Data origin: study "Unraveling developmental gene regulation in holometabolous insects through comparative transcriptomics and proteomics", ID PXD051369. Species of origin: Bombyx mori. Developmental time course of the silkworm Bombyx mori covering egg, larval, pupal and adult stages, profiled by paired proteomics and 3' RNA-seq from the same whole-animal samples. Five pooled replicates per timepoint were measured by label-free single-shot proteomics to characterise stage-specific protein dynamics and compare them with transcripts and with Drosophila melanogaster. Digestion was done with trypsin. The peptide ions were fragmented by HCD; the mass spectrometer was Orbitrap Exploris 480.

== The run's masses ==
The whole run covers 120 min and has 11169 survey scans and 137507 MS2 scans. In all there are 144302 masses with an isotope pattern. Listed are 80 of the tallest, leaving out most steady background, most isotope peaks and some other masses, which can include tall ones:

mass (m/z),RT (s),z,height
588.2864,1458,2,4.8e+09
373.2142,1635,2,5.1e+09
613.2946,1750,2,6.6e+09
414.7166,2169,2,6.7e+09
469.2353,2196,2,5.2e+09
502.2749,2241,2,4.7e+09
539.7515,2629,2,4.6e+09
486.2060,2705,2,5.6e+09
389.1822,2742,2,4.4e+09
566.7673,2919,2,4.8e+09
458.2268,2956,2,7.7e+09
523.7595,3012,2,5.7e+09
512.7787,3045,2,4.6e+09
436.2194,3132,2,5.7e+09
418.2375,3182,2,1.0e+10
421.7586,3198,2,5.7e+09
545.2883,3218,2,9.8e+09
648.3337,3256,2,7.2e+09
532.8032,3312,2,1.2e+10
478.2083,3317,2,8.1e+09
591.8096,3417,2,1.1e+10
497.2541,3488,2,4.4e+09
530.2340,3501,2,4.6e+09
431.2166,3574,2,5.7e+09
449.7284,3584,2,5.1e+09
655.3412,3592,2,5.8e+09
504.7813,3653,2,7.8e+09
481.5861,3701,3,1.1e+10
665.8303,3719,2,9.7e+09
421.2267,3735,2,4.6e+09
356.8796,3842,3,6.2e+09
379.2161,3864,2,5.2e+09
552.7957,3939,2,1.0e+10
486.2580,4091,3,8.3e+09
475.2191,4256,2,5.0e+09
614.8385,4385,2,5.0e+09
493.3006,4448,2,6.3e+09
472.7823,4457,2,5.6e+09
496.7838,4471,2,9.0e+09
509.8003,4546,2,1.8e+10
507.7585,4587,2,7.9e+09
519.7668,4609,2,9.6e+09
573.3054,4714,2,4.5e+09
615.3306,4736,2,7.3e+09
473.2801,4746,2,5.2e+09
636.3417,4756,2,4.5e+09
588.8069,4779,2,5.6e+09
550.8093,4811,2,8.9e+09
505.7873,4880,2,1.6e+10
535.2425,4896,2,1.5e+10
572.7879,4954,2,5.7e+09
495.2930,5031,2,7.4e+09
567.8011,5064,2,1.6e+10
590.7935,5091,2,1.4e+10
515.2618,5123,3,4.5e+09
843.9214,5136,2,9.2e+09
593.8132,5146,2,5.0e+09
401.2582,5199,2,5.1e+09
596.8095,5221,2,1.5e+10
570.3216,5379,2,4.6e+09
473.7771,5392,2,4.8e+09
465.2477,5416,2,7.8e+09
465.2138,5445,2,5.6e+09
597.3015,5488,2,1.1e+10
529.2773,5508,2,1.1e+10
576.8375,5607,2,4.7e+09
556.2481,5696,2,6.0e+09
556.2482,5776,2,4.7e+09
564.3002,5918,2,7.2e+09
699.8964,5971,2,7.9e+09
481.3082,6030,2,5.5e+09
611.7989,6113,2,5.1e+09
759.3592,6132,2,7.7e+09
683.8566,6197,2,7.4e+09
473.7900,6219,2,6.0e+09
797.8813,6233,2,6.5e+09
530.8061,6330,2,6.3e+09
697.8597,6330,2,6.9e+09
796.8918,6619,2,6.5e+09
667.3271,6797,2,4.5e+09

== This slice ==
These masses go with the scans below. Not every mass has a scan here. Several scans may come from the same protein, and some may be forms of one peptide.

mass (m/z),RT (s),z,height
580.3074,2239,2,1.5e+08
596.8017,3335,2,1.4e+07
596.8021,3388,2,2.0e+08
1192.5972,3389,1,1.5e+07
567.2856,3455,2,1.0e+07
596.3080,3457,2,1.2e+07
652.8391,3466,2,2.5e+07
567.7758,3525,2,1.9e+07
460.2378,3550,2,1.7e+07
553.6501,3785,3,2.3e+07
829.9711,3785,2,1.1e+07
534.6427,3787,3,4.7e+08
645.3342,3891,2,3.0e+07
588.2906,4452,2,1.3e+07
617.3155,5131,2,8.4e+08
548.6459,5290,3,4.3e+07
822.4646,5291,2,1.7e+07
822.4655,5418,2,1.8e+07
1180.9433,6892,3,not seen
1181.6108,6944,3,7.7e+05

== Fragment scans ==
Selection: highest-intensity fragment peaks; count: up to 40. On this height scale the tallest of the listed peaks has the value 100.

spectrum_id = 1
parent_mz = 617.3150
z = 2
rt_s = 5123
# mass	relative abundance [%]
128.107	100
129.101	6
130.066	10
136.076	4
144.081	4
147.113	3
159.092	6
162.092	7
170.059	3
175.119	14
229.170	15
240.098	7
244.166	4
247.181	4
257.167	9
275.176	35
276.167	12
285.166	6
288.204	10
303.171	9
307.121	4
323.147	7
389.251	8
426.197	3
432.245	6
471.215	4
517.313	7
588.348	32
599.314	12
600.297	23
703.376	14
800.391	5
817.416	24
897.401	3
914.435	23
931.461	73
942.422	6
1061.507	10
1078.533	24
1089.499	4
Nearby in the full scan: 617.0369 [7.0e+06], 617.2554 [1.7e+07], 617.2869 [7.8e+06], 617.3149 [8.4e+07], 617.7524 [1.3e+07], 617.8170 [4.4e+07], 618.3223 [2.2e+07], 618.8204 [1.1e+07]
Assigned peaks: {"175.119": "y1", "276.167": "y2", "389.251": "y3", "517.313": "y4", "588.348": "y5", "703.376": "y6", "817.416": "y7", "931.461": "y8", "1078.533": "y9", "303.171": "b2", "800.391": "y7-NH3", "914.435": "y8-NH3", "1061.507": "y9-NH3", "128.107": "a1", "275.176": "a2"}
Rank 1: (ac)-IFNNDAQITR - 80%; none of these - 20%

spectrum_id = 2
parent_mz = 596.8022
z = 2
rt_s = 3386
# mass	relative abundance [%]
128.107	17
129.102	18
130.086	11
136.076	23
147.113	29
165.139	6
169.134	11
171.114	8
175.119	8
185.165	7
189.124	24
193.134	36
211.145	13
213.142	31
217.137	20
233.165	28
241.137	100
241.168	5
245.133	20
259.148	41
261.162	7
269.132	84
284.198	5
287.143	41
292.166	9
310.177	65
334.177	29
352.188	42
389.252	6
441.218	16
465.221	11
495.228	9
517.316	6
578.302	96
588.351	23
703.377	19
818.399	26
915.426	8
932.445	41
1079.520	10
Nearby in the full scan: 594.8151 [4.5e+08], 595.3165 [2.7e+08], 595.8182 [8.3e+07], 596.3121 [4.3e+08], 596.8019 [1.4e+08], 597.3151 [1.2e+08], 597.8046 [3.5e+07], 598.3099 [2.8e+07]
Assigned peaks: {"175.119": "y1", "389.252": "y3", "517.316": "y4", "588.351": "y5", "703.377": "y6", "352.188": "y6(2+)", "818.399": "y7", "932.445": "y8", "1079.520": "y9", "261.162": "b2", "915.426": "y8-NH3", "233.165": "a2"}
Rank 1: IFNN(deam)DAQITR - 95%

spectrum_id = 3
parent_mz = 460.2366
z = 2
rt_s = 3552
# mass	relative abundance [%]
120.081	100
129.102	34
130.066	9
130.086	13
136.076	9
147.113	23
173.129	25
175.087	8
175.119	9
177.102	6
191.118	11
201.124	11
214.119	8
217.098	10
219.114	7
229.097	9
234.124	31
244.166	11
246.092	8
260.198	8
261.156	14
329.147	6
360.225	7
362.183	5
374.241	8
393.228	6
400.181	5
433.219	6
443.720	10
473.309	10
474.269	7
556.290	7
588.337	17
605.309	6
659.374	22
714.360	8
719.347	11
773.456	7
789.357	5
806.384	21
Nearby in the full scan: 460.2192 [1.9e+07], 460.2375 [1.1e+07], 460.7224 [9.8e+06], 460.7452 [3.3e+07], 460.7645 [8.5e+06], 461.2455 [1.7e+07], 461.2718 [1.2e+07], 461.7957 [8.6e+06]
Assigned peaks: {"147.113": "y1", "261.156": "y2", "360.225": "y3", "474.269": "y4", "605.309": "y5", "719.347": "y6", "806.384": "y7", "201.124": "b2", "129.102": "y1-H2O", "130.086": "y1-NH3", "789.357": "y7-NH3", "173.129": "a2"}
Rank 1: LSNMNVNK - 99%

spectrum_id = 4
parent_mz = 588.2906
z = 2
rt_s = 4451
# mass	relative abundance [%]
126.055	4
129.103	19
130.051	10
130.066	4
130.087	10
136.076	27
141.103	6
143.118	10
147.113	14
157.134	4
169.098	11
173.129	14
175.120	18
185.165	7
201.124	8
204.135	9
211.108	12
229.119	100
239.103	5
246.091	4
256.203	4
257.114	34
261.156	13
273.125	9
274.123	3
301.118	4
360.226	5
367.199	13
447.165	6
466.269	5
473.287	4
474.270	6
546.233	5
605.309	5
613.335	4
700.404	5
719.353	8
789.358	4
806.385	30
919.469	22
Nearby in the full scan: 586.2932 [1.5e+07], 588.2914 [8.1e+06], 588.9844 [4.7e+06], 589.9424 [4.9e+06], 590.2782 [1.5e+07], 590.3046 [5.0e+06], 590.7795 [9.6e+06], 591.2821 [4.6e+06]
Against scan 3, this peptide measures about 256.11 Da heavier. Recurring here: scan 3's y1, y2, y3, y4, y5, y6 and y7.
Assigned peaks: {"147.113": "y1", "261.156": "y2", "360.226": "y3", "474.270": "y4", "605.309": "y5", "719.353": "y6", "806.385": "y7", "919.469": "y8", "257.114": "b2", "129.103": "y1-H2O", "130.087": "y1-NH3", "789.358": "y7-NH3", "239.103": "b2-H2O", "130.051": "a1", "229.119": "a2", "173.129": "internal LS-CO", "201.124": "internal LS", "246.091": "internal NM", "447.165": "internal SNMN"}
Rank 1: (ac)-DVLSNMNVNK - 80%; none of these - 20%

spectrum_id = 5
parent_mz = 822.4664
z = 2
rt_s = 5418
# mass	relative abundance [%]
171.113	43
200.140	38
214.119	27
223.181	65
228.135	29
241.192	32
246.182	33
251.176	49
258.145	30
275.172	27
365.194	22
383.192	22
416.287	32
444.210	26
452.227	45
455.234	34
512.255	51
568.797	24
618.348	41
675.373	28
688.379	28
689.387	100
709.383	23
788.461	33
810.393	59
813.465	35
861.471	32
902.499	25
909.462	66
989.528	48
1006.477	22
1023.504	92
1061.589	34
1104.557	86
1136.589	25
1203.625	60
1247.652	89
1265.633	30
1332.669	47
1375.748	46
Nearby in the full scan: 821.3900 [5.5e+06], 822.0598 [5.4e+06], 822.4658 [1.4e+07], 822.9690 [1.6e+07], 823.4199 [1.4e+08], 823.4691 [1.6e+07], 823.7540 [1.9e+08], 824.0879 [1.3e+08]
Assigned peaks: {"275.172": "y2", "675.373": "y6", "861.471": "y8", "1061.589": "y10", "1247.652": "y12", "1375.748": "y13", "688.379": "y13(2+)", "258.145": "y2-NH3", "251.176": "b2-H2O", "241.192": "a2", "813.465": "precursor-H2O(2+)"}
Rank 1: (ac)-LLKGESLSVSEAIQK - 35%; none of these - 65%

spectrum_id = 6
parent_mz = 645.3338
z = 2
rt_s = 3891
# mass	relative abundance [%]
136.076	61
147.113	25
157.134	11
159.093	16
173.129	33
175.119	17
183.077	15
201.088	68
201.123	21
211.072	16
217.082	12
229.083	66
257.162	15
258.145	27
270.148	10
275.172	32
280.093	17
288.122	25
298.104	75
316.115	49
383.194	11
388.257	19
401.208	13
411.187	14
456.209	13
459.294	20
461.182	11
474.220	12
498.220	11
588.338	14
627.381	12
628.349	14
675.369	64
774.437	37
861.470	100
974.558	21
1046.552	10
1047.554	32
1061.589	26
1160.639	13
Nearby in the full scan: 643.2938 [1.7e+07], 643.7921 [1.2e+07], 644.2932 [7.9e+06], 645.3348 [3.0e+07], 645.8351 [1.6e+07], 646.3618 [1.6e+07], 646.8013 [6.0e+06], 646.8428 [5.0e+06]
Assigned peaks: {"147.113": "y1", "275.172": "y2", "388.257": "y3", "459.294": "y4", "588.338": "y5", "675.369": "y6", "774.437": "y7", "861.470": "y8", "974.558": "y9", "1061.589": "y10", "229.083": "b2", "316.115": "b3", "257.162": "y2-H2O", "258.145": "y2-NH3", "211.072": "b2-H2O", "298.104": "b3-H2O", "411.187": "b4-H2O", "498.220": "b5-H2O", "201.088": "a2", "288.122": "a3", "173.129": "internal SL-CO", "201.123": "internal SL", "217.082": "internal ES", "401.208": "internal SEAI"}
Rank 1: (ac)-GESLSVSEAIQK - 85%; none of these - 15%

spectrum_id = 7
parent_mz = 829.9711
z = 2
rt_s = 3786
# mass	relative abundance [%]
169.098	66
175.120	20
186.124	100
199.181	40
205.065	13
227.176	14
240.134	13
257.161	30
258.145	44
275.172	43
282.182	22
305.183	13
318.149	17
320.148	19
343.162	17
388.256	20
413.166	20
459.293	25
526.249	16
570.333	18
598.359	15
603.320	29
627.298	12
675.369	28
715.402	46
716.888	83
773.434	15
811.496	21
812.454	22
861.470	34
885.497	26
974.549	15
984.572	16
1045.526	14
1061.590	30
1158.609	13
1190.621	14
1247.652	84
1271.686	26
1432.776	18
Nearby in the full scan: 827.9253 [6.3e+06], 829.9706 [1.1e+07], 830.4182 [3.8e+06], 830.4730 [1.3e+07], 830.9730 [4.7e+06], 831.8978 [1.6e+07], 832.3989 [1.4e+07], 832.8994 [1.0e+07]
Against scan 6, the neutral mass is about 369.27 Da heavier. Recurring here: that scan's y2, y3, y4, y6, y8, y9 and y10. Shifted by that mass: scan 6's b2 to 598.359 (b5 here).
Assigned peaks: {"275.172": "y2", "388.256": "y3", "459.293": "y4", "675.369": "y6", "861.470": "y8", "974.549": "y9", "1061.590": "y10", "1190.621": "y11", "1247.652": "y12", "1432.776": "y13", "716.888": "y13(2+)", "773.434": "y14(2+)", "227.176": "b2", "598.359": "b5", "885.497": "b8", "984.572": "b9", "1271.686": "b12", "257.161": "y2-H2O", "258.145": "y2-NH3", "570.333": "y5-H2O", "199.181": "a2"}
Rank 1: LLK(cam)GESLSVSEAIQK - 90%

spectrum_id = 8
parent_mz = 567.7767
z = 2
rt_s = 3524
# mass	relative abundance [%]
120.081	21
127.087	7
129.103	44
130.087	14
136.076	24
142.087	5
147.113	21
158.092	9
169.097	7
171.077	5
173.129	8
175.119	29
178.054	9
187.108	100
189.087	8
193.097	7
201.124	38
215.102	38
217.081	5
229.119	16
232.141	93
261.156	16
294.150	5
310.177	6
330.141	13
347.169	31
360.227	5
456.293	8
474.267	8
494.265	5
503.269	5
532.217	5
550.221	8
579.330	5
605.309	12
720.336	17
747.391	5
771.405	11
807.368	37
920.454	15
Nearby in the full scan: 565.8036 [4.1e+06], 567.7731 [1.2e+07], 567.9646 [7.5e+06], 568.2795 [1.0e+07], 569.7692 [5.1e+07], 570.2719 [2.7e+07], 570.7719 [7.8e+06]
Against scan 3, the neutral mass is about 215.08 Da heavier. Recurring here: scan 3's y1, y2, y3, y4 and y5.
Assigned peaks: {"147.113": "y1", "261.156": "y2", "360.227": "y3", "474.267": "y4", "605.309": "y5", "720.336": "y6", "807.368": "y7", "920.454": "y8", "215.102": "b2", "129.103": "y1-H2O", "130.087": "y1-NH3", "310.177": "b3-H2O", "187.108": "a2"}
Rank 1: DVLSN(deam)MNVNK - 99%

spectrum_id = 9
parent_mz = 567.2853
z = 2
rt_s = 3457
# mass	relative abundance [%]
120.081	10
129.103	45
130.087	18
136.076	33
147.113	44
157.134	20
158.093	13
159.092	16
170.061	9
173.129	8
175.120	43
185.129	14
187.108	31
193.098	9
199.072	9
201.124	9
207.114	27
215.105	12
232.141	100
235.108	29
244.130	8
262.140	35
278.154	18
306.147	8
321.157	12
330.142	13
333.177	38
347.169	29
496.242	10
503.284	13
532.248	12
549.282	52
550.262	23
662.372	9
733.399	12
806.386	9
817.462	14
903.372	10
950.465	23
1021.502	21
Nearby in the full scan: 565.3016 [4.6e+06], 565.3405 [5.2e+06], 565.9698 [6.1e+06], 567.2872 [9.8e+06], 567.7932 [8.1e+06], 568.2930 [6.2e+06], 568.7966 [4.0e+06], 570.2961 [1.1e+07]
Compared with scan 8, this peptide measures about 0.98 Da lighter. Recurring here: scan 8's b2 and y1. Shifted by that mass: scan 8's y7 to 806.386.
Assigned peaks: {"147.113": "y1", "806.386": "y7", "215.105": "b2", "129.103": "y1-H2O", "130.087": "y1-NH3", "244.130": "y2-NH3", "187.108": "a2"}
Rank 1: DVLSNMNVNK - 90%

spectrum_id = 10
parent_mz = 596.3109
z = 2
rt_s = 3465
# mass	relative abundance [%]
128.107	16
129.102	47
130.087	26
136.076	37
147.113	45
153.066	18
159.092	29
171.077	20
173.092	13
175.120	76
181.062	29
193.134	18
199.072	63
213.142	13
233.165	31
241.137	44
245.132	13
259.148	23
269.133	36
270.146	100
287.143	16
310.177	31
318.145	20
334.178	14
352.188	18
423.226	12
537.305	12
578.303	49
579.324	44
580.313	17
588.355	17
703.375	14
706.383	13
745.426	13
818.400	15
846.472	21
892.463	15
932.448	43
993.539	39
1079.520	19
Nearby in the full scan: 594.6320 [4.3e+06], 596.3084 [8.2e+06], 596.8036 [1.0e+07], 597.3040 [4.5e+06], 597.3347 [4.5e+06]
Against scan 2, this peptide measures about 0.98 Da lighter. Recurring here: that scan's y1, y5, y6 and y6(2+).
Assigned peaks: {"175.120": "y1", "588.355": "y5", "703.375": "y6", "352.188": "y6(2+)", "233.165": "a2"}
Rank 1: IFNNDAQITR - 90%

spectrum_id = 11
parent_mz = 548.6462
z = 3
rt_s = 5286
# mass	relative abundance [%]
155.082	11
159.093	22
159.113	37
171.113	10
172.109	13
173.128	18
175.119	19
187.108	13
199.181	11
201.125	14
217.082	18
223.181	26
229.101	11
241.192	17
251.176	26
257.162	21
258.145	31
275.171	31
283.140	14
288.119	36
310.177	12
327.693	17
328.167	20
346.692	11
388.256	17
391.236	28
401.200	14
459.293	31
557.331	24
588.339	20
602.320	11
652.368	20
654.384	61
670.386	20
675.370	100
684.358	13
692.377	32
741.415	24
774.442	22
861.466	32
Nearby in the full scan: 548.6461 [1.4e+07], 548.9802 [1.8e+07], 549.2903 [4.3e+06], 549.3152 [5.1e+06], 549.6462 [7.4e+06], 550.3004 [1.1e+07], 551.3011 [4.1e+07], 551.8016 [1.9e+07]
Compared with scan 7, the neutral mass is about 15.01 Da lighter. The peaks in common include scan 7's y2, y3, y4, y6 and y8.
Assigned peaks: {"275.171": "y2", "388.256": "y3", "459.293": "y4", "588.339": "y5", "675.370": "y6", "774.442": "y7", "861.466": "y8", "670.386": "b6", "257.162": "y2-H2O", "258.145": "y2-NH3", "251.176": "b2-H2O", "652.368": "b6-H2O", "241.192": "a2", "288.119": "internal SEA"}
Rank 1: (ac)-LLKGESLSVSEAIQK - 85%; none of these - 15%

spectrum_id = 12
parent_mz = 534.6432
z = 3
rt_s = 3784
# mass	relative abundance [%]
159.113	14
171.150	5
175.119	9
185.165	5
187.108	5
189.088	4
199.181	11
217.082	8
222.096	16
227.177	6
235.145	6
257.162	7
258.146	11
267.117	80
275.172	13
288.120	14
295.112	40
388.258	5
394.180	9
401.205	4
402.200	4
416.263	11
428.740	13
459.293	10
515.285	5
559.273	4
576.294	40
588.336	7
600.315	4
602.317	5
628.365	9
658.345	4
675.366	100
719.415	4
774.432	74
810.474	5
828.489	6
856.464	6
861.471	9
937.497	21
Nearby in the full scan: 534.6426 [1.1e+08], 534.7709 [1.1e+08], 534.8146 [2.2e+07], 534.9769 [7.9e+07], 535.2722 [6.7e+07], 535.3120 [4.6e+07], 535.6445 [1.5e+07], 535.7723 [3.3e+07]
Relative to scan 7, this peptide measures about 57.02 Da lighter. Recurring here: that scan's b2, y2, y3, y4, y6 and y8. Shifted by that mass: scan 7's b8 to 828.489.
Assigned peaks: {"275.172": "y2", "388.258": "y3", "459.293": "y4", "588.336": "y5", "675.366": "y6", "774.432": "y7", "861.471": "y8", "227.177": "b2", "628.365": "b6", "828.489": "b8", "257.162": "y2-H2O", "258.146": "y2-NH3", "658.345": "y6-NH3", "810.474": "b8-H2O", "719.415": "b14-H2O(2+)", "199.181": "a2", "159.113": "internal SV-CO", "187.108": "internal SV", "189.088": "internal ES-CO", "217.082": "internal ES", "288.120": "internal SEA", "401.205": "internal SEAI", "402.200": "internal KGES"}
Rank 1: LLKGESLSVSEAIQK - 99%
Looks chimeric with: MYVVC(cam)GAIR [z=2] - y1 175.119, b2 295.112, b3 394.180, y4 416.263, y5 576.294, y8 937.497

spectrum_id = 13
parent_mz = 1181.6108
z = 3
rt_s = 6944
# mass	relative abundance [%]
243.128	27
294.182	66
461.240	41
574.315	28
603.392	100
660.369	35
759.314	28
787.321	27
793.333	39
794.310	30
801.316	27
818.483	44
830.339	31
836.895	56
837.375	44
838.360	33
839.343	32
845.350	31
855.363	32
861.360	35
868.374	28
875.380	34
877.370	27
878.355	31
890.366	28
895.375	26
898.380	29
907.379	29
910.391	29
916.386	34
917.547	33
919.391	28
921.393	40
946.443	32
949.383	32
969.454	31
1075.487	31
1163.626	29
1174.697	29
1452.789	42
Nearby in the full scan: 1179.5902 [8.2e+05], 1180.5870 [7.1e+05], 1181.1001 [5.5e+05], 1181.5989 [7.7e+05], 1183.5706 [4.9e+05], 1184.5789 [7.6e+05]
Assigned peaks: {"294.182": "y2", "603.392": "y5", "818.483": "y7", "917.547": "y8", "1174.697": "y11", "1452.789": "y13", "461.240": "b4", "574.315": "b5", "946.443": "b8"}
Rank 1: AFIEINEEGAEAAAANAFAVVFMSAVVSQPLVFK with an M+2 precursor - 85%; AFIEIN(deam)EEGAEAAAANAFAVVFMSAVVSQPLVFK with an M+1 precursor - 5%

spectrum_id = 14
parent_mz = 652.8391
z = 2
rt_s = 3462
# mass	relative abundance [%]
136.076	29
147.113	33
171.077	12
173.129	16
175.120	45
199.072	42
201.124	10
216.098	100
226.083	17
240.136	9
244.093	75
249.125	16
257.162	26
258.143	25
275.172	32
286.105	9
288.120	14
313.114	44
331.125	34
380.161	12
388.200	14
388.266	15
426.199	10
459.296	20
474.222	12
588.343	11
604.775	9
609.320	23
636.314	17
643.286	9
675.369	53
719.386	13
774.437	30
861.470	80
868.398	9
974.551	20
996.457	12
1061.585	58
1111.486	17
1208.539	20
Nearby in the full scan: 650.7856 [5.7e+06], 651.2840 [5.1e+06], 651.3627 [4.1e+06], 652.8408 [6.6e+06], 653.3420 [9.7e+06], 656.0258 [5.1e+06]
Relative to scan 6, this peptide measures about 15.01 Da heavier. Recurring here: scan 6's y1, y2, y4, y6, y7, y8, y9 and y10. Shifted by that mass: scan 6's b2 to 244.093, b3 to 331.125.
Assigned peaks: {"147.113": "y1", "275.172": "y2", "459.296": "y4", "675.369": "y6", "774.437": "y7", "861.470": "y8", "974.551": "y9", "1061.585": "y10", "244.093": "b2", "331.125": "b3", "257.162": "y2-H2O", "258.143": "y2-NH3", "226.083": "b2-H2O", "313.114": "b3-H2O", "426.199": "b4-H2O", "216.098": "a2", "173.129": "internal SL-CO", "201.124": "internal SL", "288.120": "internal SEA"}
Rank 1: (cam)-GESLSVSEAIQK - 50%; GE(cam)SLSVSEAIQK - 20%; none of these - 30%

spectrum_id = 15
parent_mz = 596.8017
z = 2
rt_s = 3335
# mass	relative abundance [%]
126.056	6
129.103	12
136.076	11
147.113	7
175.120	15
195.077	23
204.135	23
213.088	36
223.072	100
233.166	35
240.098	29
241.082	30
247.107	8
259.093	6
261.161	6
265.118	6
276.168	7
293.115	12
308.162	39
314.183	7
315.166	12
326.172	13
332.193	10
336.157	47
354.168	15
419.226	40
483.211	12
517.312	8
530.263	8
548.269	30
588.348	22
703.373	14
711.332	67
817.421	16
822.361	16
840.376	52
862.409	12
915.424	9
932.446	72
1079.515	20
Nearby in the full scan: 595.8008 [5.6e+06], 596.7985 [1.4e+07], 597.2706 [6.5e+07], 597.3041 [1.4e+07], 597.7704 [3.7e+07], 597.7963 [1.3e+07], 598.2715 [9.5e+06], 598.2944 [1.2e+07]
The same precursor as scan 2. A modification may sit on another residue here, which would move the fragments between the two sites. The peaks in common include scan 2's b2, y1, y4, y5, y6, y8 and y9.
Assigned peaks: {"175.120": "y1", "276.168": "y2", "517.312": "y4", "588.348": "y5", "703.373": "y6", "817.421": "y7", "932.446": "y8", "1079.515": "y9", "261.161": "b2", "915.424": "y8-NH3", "233.166": "a2"}
Rank 1: IFN(deam)NDAQITR - 98%

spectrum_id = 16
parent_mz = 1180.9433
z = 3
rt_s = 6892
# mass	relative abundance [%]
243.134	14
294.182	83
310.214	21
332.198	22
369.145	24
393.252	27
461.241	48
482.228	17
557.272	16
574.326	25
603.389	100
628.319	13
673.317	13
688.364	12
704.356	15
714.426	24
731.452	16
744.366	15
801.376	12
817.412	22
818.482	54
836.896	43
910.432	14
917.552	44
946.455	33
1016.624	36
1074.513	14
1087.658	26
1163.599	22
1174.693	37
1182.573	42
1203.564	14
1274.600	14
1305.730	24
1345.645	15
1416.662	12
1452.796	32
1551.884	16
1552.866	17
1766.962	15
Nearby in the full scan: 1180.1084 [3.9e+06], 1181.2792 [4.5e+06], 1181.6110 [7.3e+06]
Assigned peaks: {"294.182": "y2", "393.252": "y3", "603.389": "y5", "731.452": "y6", "818.482": "y7", "917.552": "y8", "1016.624": "y9", "1087.658": "y10", "1174.693": "y11", "1305.730": "y12", "1452.796": "y13", "1551.884": "y14", "332.198": "b3", "461.241": "b4", "574.326": "b5", "688.364": "b6", "817.412": "b7", "946.455": "b8", "1074.513": "b10", "1203.564": "b11", "1274.600": "b12", "1345.645": "b13", "1416.662": "b14", "714.426": "y6-NH3", "243.134": "internal IE", "310.214": "internal PLV"}
Rank 1: AFIEINEEGAEAAAANAFAVVFMSAVVSQPLVFK - 99%

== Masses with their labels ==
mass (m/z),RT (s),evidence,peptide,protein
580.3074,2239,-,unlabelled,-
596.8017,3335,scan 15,IFN(deam)NDAQITR,Antichymotrypsin-2 (P80034)
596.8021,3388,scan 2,IFNN(deam)DAQITR,Antichymotrypsin-2 (P80034)
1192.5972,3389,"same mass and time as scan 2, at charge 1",IFNN(deam)DAQITR,Antichymotrypsin-2 (P80034)
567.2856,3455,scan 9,DVLSNMNVNK,Antichymotrypsin-2 (P80034)
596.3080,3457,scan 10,IFNNDAQITR,Antichymotrypsin-2 (P80034)
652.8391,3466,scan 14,(cam)-GESLSVSEAIQK (uncertain),"Antichymotrypsin-2 (P80034), if the peptide is right"
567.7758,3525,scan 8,DVLSN(deam)MNVNK,Antichymotrypsin-2 (P80034)
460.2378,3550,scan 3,LSNMNVNK,Antichymotrypsin-2 (P80034)
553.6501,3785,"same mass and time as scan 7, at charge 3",LLK(cam)GESLSVSEAIQK,Antichymotrypsin-2 (P80034)
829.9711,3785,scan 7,LLK(cam)GESLSVSEAIQK,Antichymotrypsin-2 (P80034)
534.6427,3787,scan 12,LLKGESLSVSEAIQK,Antichymotrypsin-2 (P80034)
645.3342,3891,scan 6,(ac)-GESLSVSEAIQK,Antichymotrypsin-2 (P80034)
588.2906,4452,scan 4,(ac)-DVLSNMNVNK (uncertain),"Antichymotrypsin-2 (P80034), if the peptide is right"
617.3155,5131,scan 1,(ac)-IFNNDAQITR (uncertain),"Antichymotrypsin-2 (P80034), if the peptide is right"
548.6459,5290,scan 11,(ac)-LLKGESLSVSEAIQK,Antichymotrypsin-2 (P80034)
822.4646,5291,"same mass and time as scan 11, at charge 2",(ac)-LLKGESLSVSEAIQK,Antichymotrypsin-2 (P80034)
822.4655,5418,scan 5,(ac)-LLKGESLSVSEAIQK (only a guess),"Antichymotrypsin-2 (P80034), if the peptide is right"
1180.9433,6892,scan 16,AFIEINEEGAEAAAANAFAVVFMSAVVSQPLVFK,Antichymotrypsin-2 (P80034)
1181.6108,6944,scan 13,AFIEINEEGAEAAAANAFAVVFMSAVVSQPLVFK with an M+2 precursor,Antichymotrypsin-2 (P80034)

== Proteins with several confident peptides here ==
- Scans 2, 3, 6, 7, 8, 9, 10, 11, 12, 13, 15 and 16: 6 peptides of Antichymotrypsin-2 (P80034). These scans cover residues 284-352 of its 375 residues. Scans 1, 4, 5 and 14 may belong here too.